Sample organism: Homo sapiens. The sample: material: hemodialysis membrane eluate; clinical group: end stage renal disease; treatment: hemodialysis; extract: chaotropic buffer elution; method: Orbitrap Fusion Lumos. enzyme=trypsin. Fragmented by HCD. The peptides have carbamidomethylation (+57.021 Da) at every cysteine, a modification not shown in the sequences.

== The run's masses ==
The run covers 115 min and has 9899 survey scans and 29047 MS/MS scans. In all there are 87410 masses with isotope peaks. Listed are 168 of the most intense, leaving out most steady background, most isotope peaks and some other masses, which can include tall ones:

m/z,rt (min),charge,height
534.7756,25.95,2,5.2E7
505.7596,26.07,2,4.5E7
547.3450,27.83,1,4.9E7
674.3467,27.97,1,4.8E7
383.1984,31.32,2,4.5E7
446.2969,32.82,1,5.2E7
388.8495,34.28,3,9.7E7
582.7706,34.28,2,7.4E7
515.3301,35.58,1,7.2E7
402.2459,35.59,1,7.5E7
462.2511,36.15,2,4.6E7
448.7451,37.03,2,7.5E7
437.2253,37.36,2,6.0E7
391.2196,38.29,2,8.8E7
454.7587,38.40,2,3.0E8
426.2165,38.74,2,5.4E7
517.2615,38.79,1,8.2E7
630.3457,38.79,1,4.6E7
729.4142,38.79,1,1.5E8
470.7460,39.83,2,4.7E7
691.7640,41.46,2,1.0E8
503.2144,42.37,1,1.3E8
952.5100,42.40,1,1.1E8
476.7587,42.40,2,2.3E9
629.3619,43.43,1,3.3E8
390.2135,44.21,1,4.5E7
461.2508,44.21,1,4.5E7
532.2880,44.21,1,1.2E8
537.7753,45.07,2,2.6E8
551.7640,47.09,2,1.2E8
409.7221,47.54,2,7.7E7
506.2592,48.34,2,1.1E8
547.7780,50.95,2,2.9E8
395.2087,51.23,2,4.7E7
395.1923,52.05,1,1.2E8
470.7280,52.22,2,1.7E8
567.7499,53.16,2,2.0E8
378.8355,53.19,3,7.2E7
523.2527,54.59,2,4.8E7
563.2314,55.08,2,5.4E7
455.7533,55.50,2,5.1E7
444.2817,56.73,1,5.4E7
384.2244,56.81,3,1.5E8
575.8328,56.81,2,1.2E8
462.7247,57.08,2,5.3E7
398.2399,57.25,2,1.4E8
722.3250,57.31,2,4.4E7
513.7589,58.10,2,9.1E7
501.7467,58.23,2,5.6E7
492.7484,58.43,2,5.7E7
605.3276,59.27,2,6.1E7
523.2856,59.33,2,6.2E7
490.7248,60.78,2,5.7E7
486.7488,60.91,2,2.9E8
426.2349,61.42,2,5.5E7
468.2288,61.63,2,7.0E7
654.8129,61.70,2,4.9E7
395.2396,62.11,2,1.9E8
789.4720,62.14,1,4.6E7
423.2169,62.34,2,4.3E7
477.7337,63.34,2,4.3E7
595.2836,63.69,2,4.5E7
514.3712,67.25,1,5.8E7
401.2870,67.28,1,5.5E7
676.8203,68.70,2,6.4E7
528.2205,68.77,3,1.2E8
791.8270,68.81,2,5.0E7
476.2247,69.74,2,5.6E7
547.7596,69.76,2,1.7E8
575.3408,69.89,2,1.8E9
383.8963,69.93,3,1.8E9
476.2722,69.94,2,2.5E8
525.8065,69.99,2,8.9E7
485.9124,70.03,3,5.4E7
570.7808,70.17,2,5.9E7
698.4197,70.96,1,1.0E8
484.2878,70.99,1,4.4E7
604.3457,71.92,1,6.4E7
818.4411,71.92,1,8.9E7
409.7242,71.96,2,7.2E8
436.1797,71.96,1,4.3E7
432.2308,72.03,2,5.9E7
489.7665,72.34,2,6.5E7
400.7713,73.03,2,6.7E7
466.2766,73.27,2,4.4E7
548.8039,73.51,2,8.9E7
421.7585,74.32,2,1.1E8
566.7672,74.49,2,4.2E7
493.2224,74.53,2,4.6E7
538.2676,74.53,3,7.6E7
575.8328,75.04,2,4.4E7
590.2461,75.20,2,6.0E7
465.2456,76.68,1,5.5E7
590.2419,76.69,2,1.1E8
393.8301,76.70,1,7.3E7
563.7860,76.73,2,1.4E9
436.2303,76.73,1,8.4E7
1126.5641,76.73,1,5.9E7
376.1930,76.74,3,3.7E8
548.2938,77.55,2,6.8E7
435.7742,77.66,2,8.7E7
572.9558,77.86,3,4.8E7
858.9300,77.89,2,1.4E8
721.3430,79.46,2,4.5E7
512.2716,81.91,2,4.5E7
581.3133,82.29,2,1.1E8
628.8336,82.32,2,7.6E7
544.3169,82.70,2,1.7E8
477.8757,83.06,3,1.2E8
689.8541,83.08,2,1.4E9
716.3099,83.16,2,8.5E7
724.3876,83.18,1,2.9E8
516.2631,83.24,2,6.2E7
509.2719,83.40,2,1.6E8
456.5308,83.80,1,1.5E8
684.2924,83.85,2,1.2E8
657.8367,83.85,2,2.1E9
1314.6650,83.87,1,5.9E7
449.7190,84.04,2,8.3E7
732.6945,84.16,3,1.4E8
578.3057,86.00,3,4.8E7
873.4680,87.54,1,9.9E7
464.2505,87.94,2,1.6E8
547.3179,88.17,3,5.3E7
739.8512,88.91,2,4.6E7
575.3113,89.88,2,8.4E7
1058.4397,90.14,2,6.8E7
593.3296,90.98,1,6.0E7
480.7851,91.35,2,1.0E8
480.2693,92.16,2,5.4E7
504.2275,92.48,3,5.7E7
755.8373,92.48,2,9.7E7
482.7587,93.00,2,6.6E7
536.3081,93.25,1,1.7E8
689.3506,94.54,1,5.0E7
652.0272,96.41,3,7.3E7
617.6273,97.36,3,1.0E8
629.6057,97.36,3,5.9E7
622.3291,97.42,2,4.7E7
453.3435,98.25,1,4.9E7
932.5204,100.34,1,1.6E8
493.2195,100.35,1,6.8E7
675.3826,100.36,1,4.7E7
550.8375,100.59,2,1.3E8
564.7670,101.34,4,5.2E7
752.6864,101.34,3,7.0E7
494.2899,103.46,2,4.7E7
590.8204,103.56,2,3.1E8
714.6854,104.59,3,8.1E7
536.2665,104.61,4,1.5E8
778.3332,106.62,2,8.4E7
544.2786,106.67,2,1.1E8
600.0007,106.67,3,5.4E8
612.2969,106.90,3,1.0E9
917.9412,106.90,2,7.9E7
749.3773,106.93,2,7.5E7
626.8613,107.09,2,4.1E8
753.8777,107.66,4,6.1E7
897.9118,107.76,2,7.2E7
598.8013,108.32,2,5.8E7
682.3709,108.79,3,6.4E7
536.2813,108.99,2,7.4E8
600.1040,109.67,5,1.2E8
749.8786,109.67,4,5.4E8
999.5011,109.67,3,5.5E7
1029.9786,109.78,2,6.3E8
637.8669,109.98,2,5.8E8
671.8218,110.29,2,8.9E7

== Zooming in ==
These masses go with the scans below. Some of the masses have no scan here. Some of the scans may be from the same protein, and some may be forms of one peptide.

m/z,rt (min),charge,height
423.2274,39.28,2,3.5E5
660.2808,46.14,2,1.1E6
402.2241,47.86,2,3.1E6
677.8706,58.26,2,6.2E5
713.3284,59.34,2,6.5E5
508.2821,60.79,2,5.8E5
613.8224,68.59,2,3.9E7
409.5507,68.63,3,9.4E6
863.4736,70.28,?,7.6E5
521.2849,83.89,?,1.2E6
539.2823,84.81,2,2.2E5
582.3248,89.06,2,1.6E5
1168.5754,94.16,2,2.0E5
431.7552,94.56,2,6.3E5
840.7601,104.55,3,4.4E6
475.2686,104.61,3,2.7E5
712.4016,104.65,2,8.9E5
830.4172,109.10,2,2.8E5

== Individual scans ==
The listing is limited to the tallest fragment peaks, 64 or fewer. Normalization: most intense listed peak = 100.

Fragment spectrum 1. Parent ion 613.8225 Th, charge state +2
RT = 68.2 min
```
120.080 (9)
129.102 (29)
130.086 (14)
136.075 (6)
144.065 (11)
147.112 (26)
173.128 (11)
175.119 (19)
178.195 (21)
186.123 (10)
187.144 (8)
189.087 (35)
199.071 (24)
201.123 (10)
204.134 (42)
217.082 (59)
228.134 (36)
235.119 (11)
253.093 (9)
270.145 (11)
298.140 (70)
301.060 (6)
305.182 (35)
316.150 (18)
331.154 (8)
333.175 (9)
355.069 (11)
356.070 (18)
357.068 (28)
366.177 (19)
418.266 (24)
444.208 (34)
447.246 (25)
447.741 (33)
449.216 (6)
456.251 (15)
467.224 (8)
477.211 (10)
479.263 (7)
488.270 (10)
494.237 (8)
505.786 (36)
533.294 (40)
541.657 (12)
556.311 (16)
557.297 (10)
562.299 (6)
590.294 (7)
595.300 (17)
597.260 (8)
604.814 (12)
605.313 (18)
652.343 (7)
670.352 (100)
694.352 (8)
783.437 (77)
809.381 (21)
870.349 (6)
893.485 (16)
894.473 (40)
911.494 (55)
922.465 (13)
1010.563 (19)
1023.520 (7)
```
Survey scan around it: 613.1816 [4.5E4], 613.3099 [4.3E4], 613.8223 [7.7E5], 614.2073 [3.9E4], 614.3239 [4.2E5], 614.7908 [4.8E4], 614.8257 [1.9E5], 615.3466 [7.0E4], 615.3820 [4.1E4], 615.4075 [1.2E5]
Proposed sequence: DTVQIHDITGK
Match confidence: 99%
Protein: Fibrinogen gamma chain (FGG, P02679)
Explained peaks:
m/z 147.112: y1
m/z 204.134: y2
m/z 305.182: y3
m/z 418.266: y4
m/z 533.294: y5
m/z 670.352: y6
m/z 783.437: y7
m/z 911.494: y8
m/z 456.251: y8^2
m/z 1010.563: y9
m/z 505.786: y9^2
m/z 556.311: y10^2
m/z 217.082: b2
m/z 316.150: b3
m/z 444.208: b4
m/z 557.297: b5
m/z 694.352: b6
m/z 809.381: b7
m/z 922.465: b8
m/z 1023.520: b9
m/z 129.102: y1-H2O
m/z 130.086: y1-NH3
m/z 186.123: y2-H2O
m/z 652.343: y6-H2O
m/z 893.485: y8-H2O
m/z 894.473: y8-NH3
m/z 447.246: y8-H2O^2
m/z 447.741: y8-NH3^2
m/z 199.071: b2-H2O
m/z 298.140: b3-H2O
m/z 189.087: a2
m/z 604.814: prec-H2O^2
m/z 605.313: prec-NH3^2
m/z 173.128: int(TV-CO)
m/z 201.123: int(TV)
m/z 228.134: int(VQ)
m/z 253.093: int(HD)
m/z 366.177: int(IHD)
m/z 467.224: int(HDIT)
m/z 479.263: int(IHDI)
m/z 494.237: int(QIHD)

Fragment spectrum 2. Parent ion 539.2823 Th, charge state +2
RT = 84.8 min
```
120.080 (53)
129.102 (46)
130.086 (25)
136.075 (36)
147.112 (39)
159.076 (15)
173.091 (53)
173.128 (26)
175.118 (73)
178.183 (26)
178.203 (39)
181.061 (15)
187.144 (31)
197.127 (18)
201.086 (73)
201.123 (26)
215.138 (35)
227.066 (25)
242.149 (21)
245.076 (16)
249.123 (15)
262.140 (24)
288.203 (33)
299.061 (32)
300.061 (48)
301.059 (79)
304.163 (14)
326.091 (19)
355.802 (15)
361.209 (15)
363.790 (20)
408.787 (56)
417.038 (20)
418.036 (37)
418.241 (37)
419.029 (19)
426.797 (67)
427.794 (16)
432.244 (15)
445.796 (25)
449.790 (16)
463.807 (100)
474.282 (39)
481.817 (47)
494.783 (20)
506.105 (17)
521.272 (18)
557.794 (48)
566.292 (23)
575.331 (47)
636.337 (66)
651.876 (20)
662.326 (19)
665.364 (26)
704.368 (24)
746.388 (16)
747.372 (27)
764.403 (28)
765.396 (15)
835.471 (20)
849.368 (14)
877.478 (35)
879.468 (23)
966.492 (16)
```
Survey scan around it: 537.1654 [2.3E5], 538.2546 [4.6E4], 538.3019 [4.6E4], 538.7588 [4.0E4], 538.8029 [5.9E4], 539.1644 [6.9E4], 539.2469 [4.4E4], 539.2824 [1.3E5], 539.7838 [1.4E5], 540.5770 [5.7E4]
Proposed sequence: AELQGFAVDK
Match confidence: 99%
Protein: CKLF-like MARVEL transmembrane domain-containing protein 5 (CMTM5, Q96DZ9)
Explained peaks:
m/z 147.112: y1
m/z 262.140: y2
m/z 361.209: y3
m/z 432.244: y4
m/z 636.337: y6
m/z 764.403: y7
m/z 877.478: y8
m/z 201.086: b2
m/z 129.102: y1-H2O
m/z 130.086: y1-NH3
m/z 746.388: y7-H2O
m/z 747.372: y7-NH3
m/z 173.091: a2
m/z 120.080: Imm-F

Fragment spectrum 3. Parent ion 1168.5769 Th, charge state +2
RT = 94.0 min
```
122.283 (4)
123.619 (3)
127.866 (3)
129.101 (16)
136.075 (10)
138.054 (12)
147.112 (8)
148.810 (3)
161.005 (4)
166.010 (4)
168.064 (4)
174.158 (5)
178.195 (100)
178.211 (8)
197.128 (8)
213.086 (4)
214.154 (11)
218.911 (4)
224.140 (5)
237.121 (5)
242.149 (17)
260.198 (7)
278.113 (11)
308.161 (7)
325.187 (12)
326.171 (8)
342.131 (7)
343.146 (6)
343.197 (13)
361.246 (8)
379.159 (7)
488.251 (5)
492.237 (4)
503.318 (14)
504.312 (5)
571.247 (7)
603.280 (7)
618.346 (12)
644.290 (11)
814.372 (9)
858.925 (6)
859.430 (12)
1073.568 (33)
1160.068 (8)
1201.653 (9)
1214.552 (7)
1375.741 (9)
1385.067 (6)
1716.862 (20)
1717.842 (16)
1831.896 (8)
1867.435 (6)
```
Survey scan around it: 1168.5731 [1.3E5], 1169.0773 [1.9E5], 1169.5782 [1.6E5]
Proposed sequence: QLTYNPDESSKPNMIDAATLK
Match confidence: 99%
Protein: Fibrinogen gamma chain (FGG, P02679)
Explained peaks:
m/z 147.112: y1
m/z 260.198: y2
m/z 361.246: y3
m/z 503.318: y5
m/z 618.346: y6
m/z 1073.568: y10
m/z 1201.653: y11
m/z 1375.741: y13
m/z 1716.862: y16
m/z 858.925: y16^2
m/z 242.149: b2
m/z 343.197: b3
m/z 129.101: y1-H2O
m/z 224.140: b2-H2O
m/z 325.187: b3-H2O
m/z 326.171: b3-NH3
m/z 488.251: b4-H2O
m/z 603.280: b5-NH3
m/z 814.372: b7-H2O
m/z 214.154: a2
m/z 1160.068: prec-NH3^2
m/z 213.086: int(PD)
m/z 278.113: int(YN)
m/z 342.131: int(PDE)
m/z 379.159: int(TYN)
m/z 644.290: int(PDESSK)
m/z 136.075: Imm-Y
m/z 859.430: y16^2+i

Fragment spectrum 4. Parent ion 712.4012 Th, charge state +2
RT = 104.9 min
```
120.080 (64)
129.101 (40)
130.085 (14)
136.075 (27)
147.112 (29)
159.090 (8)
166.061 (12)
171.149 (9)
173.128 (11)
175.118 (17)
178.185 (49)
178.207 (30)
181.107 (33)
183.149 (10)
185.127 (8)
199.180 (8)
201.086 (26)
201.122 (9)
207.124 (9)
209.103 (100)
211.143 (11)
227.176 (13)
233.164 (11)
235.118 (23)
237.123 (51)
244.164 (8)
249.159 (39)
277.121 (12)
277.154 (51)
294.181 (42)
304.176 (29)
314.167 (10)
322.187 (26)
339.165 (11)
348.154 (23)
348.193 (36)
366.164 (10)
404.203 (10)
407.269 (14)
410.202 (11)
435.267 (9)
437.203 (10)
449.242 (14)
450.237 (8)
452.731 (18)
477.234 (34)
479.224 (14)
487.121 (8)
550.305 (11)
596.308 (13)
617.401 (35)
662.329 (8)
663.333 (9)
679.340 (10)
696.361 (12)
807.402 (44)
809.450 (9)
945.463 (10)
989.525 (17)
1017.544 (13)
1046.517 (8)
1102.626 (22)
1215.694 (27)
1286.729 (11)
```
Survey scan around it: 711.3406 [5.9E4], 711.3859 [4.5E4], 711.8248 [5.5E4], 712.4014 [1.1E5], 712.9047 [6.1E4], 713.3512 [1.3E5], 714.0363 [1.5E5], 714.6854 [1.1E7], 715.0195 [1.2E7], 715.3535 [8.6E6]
Proposed sequence: HAIIDEQPLIFK
Match confidence: 99%
Protein: LIM and senescent cell antigen-like-containing domain protein 1 (LIMS1, P48059) (or a close relative)
Explained peaks:
m/z 147.112: y1
m/z 294.181: y2
m/z 407.269: y3
m/z 617.401: y5
m/z 989.525: y8
m/z 1102.626: y9
m/z 1215.694: y10
m/z 1286.729: y11
m/z 209.103: b2
m/z 322.187: b3
m/z 435.267: b4
m/z 550.305: b5
m/z 679.340: b6
m/z 807.402: b7
m/z 404.203: b7^2
m/z 452.731: b8^2
m/z 1017.544: b9
m/z 129.101: y1-H2O
m/z 130.085: y1-NH3
m/z 277.154: y2-NH3
m/z 304.176: b3-H2O
m/z 181.107: a2
m/z 183.149: int(PL-CO)
m/z 185.127: int(AI)
m/z 199.180: int(II-CO)
m/z 211.143: int(PL)
m/z 227.176: int(II)
m/z 120.080: Imm-F

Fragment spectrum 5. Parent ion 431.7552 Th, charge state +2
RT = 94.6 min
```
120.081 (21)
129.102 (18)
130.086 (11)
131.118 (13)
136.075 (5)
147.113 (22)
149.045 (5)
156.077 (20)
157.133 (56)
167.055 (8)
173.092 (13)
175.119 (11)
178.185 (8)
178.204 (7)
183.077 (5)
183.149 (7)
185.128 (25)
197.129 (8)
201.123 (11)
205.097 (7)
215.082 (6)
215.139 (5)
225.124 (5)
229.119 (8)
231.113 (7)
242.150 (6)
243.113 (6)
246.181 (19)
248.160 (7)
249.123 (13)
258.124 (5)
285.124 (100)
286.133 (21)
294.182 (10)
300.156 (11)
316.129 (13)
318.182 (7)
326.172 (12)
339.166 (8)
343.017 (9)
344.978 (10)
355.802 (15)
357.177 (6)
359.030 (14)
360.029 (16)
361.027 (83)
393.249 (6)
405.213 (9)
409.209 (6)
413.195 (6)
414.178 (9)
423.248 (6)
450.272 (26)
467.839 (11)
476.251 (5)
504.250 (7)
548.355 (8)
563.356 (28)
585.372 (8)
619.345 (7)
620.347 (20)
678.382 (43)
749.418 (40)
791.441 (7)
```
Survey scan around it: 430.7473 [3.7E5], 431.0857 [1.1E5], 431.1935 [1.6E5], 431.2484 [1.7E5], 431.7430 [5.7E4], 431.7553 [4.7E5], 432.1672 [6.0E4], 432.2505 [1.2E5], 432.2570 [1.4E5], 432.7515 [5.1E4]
Proposed sequence: LADIGFVK
Match confidence: 80%
Also possible: LADLGFVK (20%)
Mass alone cannot separate the I and L versions.
Protein: LIM and senescent cell antigen-like-containing domain protein 1 (LIMS1, P48059) (or a close relative)
Explained peaks for the first candidate:
m/z 147.113: y1
m/z 246.181: y2
m/z 393.249: y3
m/z 450.272: y4
m/z 563.356: y5
m/z 678.382: y6
m/z 749.418: y7
m/z 185.128: b2
m/z 300.156: b3
m/z 129.102: y1-H2O
m/z 130.086: y1-NH3
m/z 157.133: a2
m/z 318.182: int(IGF)
m/z 357.177: int(ADIG)
m/z 120.081: Imm-F

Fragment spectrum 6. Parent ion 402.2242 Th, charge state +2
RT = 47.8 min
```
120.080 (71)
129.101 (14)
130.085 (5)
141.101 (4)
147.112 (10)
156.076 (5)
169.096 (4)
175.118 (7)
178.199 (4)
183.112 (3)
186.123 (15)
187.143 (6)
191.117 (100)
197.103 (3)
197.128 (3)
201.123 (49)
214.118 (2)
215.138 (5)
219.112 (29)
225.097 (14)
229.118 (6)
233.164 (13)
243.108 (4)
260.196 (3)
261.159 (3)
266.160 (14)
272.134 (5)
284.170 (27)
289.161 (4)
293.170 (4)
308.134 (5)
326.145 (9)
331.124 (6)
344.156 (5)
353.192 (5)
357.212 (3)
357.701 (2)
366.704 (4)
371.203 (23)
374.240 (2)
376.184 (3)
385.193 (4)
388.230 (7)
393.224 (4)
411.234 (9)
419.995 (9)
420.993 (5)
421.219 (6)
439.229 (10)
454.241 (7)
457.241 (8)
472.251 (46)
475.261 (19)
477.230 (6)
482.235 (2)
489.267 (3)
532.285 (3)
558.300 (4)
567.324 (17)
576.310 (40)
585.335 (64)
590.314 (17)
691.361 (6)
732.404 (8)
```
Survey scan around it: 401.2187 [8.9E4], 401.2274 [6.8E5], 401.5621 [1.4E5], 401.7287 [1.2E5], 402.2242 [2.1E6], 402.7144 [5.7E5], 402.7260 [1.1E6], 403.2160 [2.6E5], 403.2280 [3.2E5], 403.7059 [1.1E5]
Proposed sequence: AFLTSHK
Match confidence: 99%
Protein: CKLF-like MARVEL transmembrane domain-containing protein 5 (CMTM5, Q96DZ9)
Explained peaks:
m/z 147.112: y1
m/z 284.170: y2
m/z 371.203: y3
m/z 472.251: y4
m/z 585.335: y5
m/z 293.170: y5^2
m/z 732.404: y6
m/z 366.704: y6^2
m/z 219.112: b2
m/z 129.101: y1-H2O
m/z 130.085: y1-NH3
m/z 266.160: y2-H2O
m/z 353.192: y3-H2O
m/z 454.241: y4-H2O
m/z 567.324: y5-H2O
m/z 357.701: y6-H2O^2
m/z 191.117: a2
m/z 187.143: int(LT-CO)
m/z 197.103: int(SH-CO)
m/z 197.128: int(LT-H2O)
m/z 215.138: int(LT)
m/z 225.097: int(SH)
m/z 233.164: int(FL-CO)
m/z 261.159: int(FL)
m/z 308.134: int(TSH-H2O)
m/z 326.145: int(TSH)
m/z 439.229: int(LTSH)
m/z 120.080: Imm-F

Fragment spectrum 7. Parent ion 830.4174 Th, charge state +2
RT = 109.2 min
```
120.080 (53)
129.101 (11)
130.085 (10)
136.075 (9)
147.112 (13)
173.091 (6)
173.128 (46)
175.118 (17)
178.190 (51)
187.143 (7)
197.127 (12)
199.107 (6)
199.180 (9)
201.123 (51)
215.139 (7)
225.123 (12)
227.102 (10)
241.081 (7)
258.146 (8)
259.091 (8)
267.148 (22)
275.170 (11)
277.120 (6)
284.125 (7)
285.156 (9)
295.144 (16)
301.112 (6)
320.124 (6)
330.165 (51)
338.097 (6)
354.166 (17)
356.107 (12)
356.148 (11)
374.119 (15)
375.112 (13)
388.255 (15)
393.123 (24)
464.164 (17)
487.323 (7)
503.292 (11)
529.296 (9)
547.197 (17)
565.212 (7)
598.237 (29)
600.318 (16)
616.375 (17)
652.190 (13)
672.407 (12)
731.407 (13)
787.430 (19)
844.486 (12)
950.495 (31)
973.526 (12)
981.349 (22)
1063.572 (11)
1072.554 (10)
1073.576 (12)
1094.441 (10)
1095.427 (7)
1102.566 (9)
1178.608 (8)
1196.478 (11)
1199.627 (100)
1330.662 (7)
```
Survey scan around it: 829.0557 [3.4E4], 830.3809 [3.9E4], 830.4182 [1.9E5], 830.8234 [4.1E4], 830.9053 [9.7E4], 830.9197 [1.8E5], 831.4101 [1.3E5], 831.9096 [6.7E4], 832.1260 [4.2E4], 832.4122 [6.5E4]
Proposed sequence: SIEMPEELDISQLR
Match confidence: 99%
Protein: Ubiquitin carboxyl-terminal hydrolase 5 (USP5, P45974)
Explained peaks:
m/z 175.118: y1
m/z 503.292: y4
m/z 616.375: y5
m/z 731.407: y6
m/z 844.486: y7
m/z 973.526: y8
m/z 1102.566: y9
m/z 1199.627: y10
m/z 600.318: y10^2
m/z 1330.662: y11
m/z 201.123: b2
m/z 330.165: b3
m/z 173.128: a2

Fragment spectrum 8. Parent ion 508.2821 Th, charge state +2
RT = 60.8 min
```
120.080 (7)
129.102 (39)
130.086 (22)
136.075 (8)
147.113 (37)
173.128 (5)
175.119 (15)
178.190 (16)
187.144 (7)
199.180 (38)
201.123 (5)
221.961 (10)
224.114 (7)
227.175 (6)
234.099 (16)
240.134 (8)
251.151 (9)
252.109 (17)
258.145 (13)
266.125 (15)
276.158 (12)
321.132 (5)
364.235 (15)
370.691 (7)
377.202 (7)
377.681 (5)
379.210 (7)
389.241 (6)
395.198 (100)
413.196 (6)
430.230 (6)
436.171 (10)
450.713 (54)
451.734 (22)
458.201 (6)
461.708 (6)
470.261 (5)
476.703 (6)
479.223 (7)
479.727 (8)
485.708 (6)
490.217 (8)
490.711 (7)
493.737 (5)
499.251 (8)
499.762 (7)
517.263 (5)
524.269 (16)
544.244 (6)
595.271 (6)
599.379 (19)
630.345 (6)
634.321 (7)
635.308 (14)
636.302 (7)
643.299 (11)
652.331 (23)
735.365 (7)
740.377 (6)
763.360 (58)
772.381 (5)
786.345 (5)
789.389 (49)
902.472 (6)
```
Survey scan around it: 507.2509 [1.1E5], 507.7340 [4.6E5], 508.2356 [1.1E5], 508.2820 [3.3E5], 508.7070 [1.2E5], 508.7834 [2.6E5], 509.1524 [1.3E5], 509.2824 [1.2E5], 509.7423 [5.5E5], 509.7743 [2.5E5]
Proposed sequence: LLHQFTEK
Match confidence: 99%
Protein: Ras-related protein Rab-14 (RAB14, P61106)
Explained peaks:
m/z 147.113: y1
m/z 276.158: y2
m/z 377.202: y3
m/z 524.269: y4
m/z 652.331: y5
m/z 789.389: y6
m/z 395.198: y6^2
m/z 902.472: y7
m/z 451.734: y7^2
m/z 227.175: b2
m/z 364.235: b3
m/z 129.102: y1-H2O
m/z 130.086: y1-NH3
m/z 258.145: y2-H2O
m/z 634.321: y5-H2O
m/z 635.308: y5-NH3
m/z 199.180: a2
m/z 499.762: prec-NH3^2
m/z 251.151: int(LH)
m/z 266.125: int(HQ)
m/z 379.210: int(LHQ)
m/z 120.080: Imm-F

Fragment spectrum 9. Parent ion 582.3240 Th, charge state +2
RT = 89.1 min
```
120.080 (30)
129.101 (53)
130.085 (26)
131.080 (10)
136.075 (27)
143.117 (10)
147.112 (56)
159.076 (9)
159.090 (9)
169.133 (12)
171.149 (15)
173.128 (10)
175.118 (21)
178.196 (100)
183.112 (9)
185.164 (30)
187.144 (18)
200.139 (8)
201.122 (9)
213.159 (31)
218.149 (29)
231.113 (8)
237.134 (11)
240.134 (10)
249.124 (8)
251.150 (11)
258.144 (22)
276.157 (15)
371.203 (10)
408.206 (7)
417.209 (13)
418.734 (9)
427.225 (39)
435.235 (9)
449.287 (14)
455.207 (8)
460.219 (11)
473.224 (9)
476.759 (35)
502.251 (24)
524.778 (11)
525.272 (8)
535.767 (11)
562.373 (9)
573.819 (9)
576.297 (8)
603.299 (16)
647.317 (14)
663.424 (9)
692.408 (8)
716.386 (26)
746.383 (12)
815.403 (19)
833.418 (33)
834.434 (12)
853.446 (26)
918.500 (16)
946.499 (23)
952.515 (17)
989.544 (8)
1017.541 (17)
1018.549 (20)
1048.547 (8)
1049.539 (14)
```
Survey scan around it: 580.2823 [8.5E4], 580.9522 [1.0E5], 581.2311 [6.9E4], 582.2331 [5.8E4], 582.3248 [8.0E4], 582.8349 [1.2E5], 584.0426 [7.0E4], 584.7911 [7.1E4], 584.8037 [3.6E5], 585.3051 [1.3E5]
Proposed sequence: RVDFEVSLAK
Match confidence: 99%
Protein: Polyunsaturated fatty acid lipoxygenase ALOX15 (ALOX15, P16050)
Explained peaks:
m/z 147.112: y1
m/z 218.149: y2
m/z 371.203: b3
m/z 647.317: b5
m/z 746.383: b6
m/z 833.418: b7
m/z 417.209: b7^2
m/z 946.499: b8
m/z 1017.541: b9
m/z 129.101: y1-H2O
m/z 130.085: y1-NH3
m/z 200.139: y2-H2O
m/z 201.122: y2-NH3
m/z 989.544: y9-H2O
m/z 815.403: b7-H2O
m/z 408.206: b7-H2O^2
m/z 918.500: a8
m/z 573.819: prec-NH3^2
m/z 120.080: Imm-F
m/z 1018.549: b9+i

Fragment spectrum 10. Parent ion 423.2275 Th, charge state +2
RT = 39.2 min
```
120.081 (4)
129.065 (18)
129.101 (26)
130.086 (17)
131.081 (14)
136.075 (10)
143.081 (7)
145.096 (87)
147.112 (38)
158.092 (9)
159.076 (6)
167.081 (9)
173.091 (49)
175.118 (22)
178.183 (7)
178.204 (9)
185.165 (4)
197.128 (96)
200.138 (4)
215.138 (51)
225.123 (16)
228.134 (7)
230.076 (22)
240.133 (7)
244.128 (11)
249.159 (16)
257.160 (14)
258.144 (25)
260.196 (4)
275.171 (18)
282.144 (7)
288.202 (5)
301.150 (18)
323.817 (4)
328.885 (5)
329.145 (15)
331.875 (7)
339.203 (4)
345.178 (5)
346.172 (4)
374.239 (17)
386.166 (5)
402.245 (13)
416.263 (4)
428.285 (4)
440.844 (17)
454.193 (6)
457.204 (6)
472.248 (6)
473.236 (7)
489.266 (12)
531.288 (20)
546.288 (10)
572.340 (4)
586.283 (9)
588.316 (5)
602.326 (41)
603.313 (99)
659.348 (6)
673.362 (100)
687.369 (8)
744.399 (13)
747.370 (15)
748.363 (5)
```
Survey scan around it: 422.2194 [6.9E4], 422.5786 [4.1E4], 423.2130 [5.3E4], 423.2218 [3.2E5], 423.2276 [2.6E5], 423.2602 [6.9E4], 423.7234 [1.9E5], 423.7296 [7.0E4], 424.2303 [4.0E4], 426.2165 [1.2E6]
Proposed sequence: TAAAENIR
Match confidence: 99%
Protein: Integrin alpha-6 (ITGA6, P23229)
Explained peaks:
m/z 175.118: y1
m/z 288.202: y2
m/z 402.245: y3
m/z 531.288: y4
m/z 602.326: y5
m/z 673.362: y6
m/z 744.399: y7
m/z 173.091: b2
m/z 244.128: b3
m/z 158.092: y1-NH3
m/z 145.096: a2
m/z 386.166: int(AAEN)

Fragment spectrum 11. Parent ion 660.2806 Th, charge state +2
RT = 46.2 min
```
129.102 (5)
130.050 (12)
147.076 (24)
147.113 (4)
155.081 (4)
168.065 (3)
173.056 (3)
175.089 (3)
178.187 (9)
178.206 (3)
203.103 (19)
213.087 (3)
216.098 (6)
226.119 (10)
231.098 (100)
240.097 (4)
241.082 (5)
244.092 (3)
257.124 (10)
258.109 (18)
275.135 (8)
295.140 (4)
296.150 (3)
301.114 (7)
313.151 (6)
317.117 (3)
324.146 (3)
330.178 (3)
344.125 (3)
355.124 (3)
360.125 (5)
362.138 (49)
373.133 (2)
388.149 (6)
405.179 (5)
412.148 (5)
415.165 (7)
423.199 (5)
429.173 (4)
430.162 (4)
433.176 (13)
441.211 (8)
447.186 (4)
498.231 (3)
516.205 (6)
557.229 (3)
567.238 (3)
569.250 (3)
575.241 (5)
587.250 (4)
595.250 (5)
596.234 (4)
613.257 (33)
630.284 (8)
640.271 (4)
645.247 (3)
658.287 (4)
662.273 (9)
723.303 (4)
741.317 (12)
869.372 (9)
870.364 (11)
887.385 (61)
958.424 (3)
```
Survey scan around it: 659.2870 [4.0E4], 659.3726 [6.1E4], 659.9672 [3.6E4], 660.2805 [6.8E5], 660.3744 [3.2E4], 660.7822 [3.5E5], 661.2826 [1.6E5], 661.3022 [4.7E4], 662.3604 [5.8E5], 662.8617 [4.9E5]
Proposed sequence: TEMAPGASQGDQQ
Match confidence: 99%
Protein: CKLF-like MARVEL transmembrane domain-containing protein 5 (CMTM5, Q96DZ9)
Explained peaks:
m/z 147.076: y1
m/z 275.135: y2
m/z 447.186: y4
m/z 575.241: y5
m/z 662.273: y6
m/z 887.385: y9
m/z 958.424: y10
m/z 231.098: b2
m/z 362.138: b3
m/z 433.176: b4
m/z 587.250: b6
m/z 658.287: b7
m/z 130.050: y1-NH3
m/z 257.124: y2-H2O
m/z 258.109: y2-NH3
m/z 373.133: y3-NH3
m/z 429.173: y4-H2O
m/z 430.162: y4-NH3
m/z 557.229: y5-H2O
m/z 645.247: y6-NH3
m/z 869.372: y9-H2O
m/z 870.364: y9-NH3
m/z 213.087: b2-H2O
m/z 344.125: b3-H2O
m/z 415.165: b4-H2O
m/z 640.271: b7-H2O
m/z 203.103: a2
m/z 405.179: a4
m/z 155.081: int(PG)
m/z 173.056: int(GD)
m/z 216.098: int(SQ)
m/z 226.119: int(APG)
m/z 244.092: int(DQ)
m/z 301.114: int(QGD)
m/z 313.151: int(PGAS)
m/z 388.149: int(SQGD)
m/z 441.211: int(PGASQ)
m/z 498.231: int(PGASQG)

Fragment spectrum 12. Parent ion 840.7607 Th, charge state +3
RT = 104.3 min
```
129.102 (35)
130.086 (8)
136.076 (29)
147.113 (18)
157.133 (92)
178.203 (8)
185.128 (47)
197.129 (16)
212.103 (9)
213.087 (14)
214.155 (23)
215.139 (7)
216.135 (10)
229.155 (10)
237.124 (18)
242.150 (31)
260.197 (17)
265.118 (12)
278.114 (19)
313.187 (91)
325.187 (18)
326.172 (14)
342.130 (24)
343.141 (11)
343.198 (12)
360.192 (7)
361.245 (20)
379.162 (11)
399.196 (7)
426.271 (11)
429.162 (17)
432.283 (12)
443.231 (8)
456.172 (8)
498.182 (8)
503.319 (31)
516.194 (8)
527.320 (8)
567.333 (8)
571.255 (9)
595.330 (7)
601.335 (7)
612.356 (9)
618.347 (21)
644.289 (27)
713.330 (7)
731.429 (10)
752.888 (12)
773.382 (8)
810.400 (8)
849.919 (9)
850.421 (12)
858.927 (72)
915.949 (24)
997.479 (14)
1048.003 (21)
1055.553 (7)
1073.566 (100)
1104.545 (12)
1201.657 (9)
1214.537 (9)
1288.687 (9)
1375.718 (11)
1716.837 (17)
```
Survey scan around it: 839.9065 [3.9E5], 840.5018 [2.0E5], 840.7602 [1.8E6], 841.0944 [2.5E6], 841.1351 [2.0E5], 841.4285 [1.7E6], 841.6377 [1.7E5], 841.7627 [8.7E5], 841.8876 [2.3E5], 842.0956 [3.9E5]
Compared with scan 3, this peptide measures about 184.12 Da heavier. The peaks in common include that scan's y3, y5, y6, y10, y11, y13, y16 and y16^2. Moved by the same mass: that scan's b2 to 426.271 (b4 here), b3 to 527.320 (b5 here).
Proposed sequence: AIQLTYNPDESSKPNMIDAATLK
Match confidence: 99%
Protein: Fibrinogen gamma chain (FGG, P02679)
Explained peaks:
m/z 147.113: y1
m/z 260.197: y2
m/z 361.245: y3
m/z 432.283: y4
m/z 503.319: y5
m/z 618.347: y6
m/z 731.429: y7
m/z 1073.566: y10
m/z 1201.657: y11
m/z 601.335: y11^2
m/z 1288.687: y12
m/z 1375.718: y13
m/z 752.888: y14^2
m/z 810.400: y15^2
m/z 1716.837: y16
m/z 858.927: y16^2
m/z 915.949: y17^2
m/z 997.479: y18^2
m/z 1048.003: y19^2
m/z 1104.545: y20^2
m/z 185.128: b2
m/z 313.187: b3
m/z 426.271: b4
m/z 527.320: b5
m/z 129.102: y1-H2O
m/z 130.086: y1-NH3
m/z 1055.553: y10-H2O
m/z 849.919: y16-H2O^2
m/z 850.421: y16-NH3^2
m/z 157.133: a2
m/z 197.129: int(LT-H2O)
m/z 212.103: int(NP)
m/z 213.087: int(PD)
m/z 214.155: int(IQ-CO)
m/z 215.139: int(LT)
m/z 216.135: int(SK)
m/z 237.124: int(TY-CO)
m/z 242.150: int(IQ)
m/z 265.118: int(TY)
m/z 278.114: int(YN)
m/z 325.187: int(QLT-H2O)
m/z 342.130: int(PDE)
m/z 343.141: int(PNM)
m/z 343.198: int(QLT)
m/z 379.162: int(TYN)
m/z 429.162: int(PDES)
m/z 456.172: int(NPDE)
m/z 516.194: int(PDESS)
m/z 571.255: int(PNMID)
m/z 644.289: int(PDESSK)
m/z 136.076: Imm-Y

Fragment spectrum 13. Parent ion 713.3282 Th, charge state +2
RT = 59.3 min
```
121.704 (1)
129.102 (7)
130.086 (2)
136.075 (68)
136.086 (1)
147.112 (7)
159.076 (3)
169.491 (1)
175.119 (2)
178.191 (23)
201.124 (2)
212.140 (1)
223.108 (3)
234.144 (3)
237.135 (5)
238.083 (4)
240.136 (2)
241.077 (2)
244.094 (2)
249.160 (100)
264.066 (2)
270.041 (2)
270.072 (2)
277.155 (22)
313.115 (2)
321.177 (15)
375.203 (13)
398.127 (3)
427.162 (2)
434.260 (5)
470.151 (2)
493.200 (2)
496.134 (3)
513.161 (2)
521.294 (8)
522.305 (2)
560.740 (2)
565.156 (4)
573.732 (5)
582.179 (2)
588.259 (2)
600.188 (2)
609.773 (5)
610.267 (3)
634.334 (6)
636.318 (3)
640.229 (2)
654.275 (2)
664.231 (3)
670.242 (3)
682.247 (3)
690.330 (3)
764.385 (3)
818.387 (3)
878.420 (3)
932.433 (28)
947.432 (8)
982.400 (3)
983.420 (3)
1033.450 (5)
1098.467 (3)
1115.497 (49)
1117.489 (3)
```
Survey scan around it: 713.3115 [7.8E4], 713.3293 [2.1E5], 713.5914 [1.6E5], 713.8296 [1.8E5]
Proposed sequence: no reliable match

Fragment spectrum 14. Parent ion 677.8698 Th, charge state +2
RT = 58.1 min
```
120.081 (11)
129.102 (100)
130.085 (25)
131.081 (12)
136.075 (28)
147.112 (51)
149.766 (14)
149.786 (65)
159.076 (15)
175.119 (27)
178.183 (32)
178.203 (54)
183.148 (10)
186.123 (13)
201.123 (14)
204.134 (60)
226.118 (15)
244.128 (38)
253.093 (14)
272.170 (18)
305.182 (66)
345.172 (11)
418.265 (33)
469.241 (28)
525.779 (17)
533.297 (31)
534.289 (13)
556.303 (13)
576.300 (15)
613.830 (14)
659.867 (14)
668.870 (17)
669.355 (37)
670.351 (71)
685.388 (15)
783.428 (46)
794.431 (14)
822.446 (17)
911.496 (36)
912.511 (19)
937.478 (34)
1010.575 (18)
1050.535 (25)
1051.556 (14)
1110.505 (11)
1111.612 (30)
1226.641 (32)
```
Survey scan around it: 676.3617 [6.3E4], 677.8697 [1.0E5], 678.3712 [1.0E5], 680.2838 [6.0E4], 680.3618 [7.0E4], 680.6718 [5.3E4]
Against scan 1, this peptide measures about 128.09 Da heavier. Shared peaks include that scan's y3, y4, y5, y6, y7, y8, y9 and y10^2. Moved by the same mass: scan 1's b2 to 345.172 (b3 here), b5 to 685.388 (b6 here), b6 to 822.446 (b7 here), b7 to 937.478 (b8 here).
Proposed sequence: KDTVQIHDITGK
Match confidence: 99%
Protein: Fibrinogen gamma chain (FGG, P02679)
Explained peaks:
m/z 147.112: y1
m/z 204.134: y2
m/z 305.182: y3
m/z 418.265: y4
m/z 533.297: y5
m/z 670.351: y6
m/z 783.428: y7
m/z 911.496: y8
m/z 1010.575: y9
m/z 1111.612: y10
m/z 556.303: y10^2
m/z 1226.641: y11
m/z 613.830: y11^2
m/z 244.128: b2
m/z 345.172: b3
m/z 685.388: b6
m/z 822.446: b7
m/z 937.478: b8
m/z 469.241: b8^2
m/z 525.779: b9^2
m/z 576.300: b10^2
m/z 129.102: y1-H2O
m/z 130.085: y1-NH3
m/z 186.123: y2-H2O
m/z 226.118: b2-H2O
m/z 668.870: prec-H2O^2
m/z 669.355: prec-NH3^2
m/z 131.081: int(TG-CO)
m/z 159.076: int(TG)
m/z 201.123: int(TV)
m/z 253.093: int(HD)

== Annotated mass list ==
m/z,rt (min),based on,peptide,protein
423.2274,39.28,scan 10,TAAAENIR,ITGA6
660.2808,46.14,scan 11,TEMAPGASQGDQQ,CMTM5
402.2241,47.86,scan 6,AFLTSHK,CMTM5
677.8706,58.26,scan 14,KDTVQIHDITGK,FGG
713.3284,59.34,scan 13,unlabelled,-
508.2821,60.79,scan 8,LLHQFTEK,RAB14
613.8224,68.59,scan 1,DTVQIHDITGK,FGG
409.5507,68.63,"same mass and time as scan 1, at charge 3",DTVQIHDITGK,FGG
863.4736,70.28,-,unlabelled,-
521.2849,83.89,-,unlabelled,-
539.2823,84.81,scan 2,AELQGFAVDK,CMTM5
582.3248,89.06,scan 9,RVDFEVSLAK,ALOX15
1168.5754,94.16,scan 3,QLTYNPDESSKPNMIDAATLK,FGG
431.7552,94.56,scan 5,LADIGFVK (I or L uncertain),LIMS1 (or a close relative)
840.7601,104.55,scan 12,AIQLTYNPDESSKPNMIDAATLK,FGG
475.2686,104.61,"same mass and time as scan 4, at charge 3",HAIIDEQPLIFK,LIMS1 (or a close relative)
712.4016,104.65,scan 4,HAIIDEQPLIFK,LIMS1 (or a close relative)
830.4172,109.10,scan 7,SIEMPEELDISQLR,USP5

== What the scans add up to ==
- Scans 1, 3, 12 and 14: 4 peptides of Fibrinogen gamma chain (FGG, P02679). These scans cover residues 89-111 and 166-177 of its 453 residues.
- Scans 2, 6 and 11: 3 peptides of CKLF-like MARVEL transmembrane domain-containing protein 5 (CMTM5, Q96DZ9). These scans cover residues 18-34 and 211-223 of its 223 residues.
- Scans 4 and 5: 2 peptides of LIM and senescent cell antigen-like-containing domain protein 1 (LIMS1, P48059). These scans cover residues 104-111 and 139-150 of its 325 residues. Each could also come from a close relative.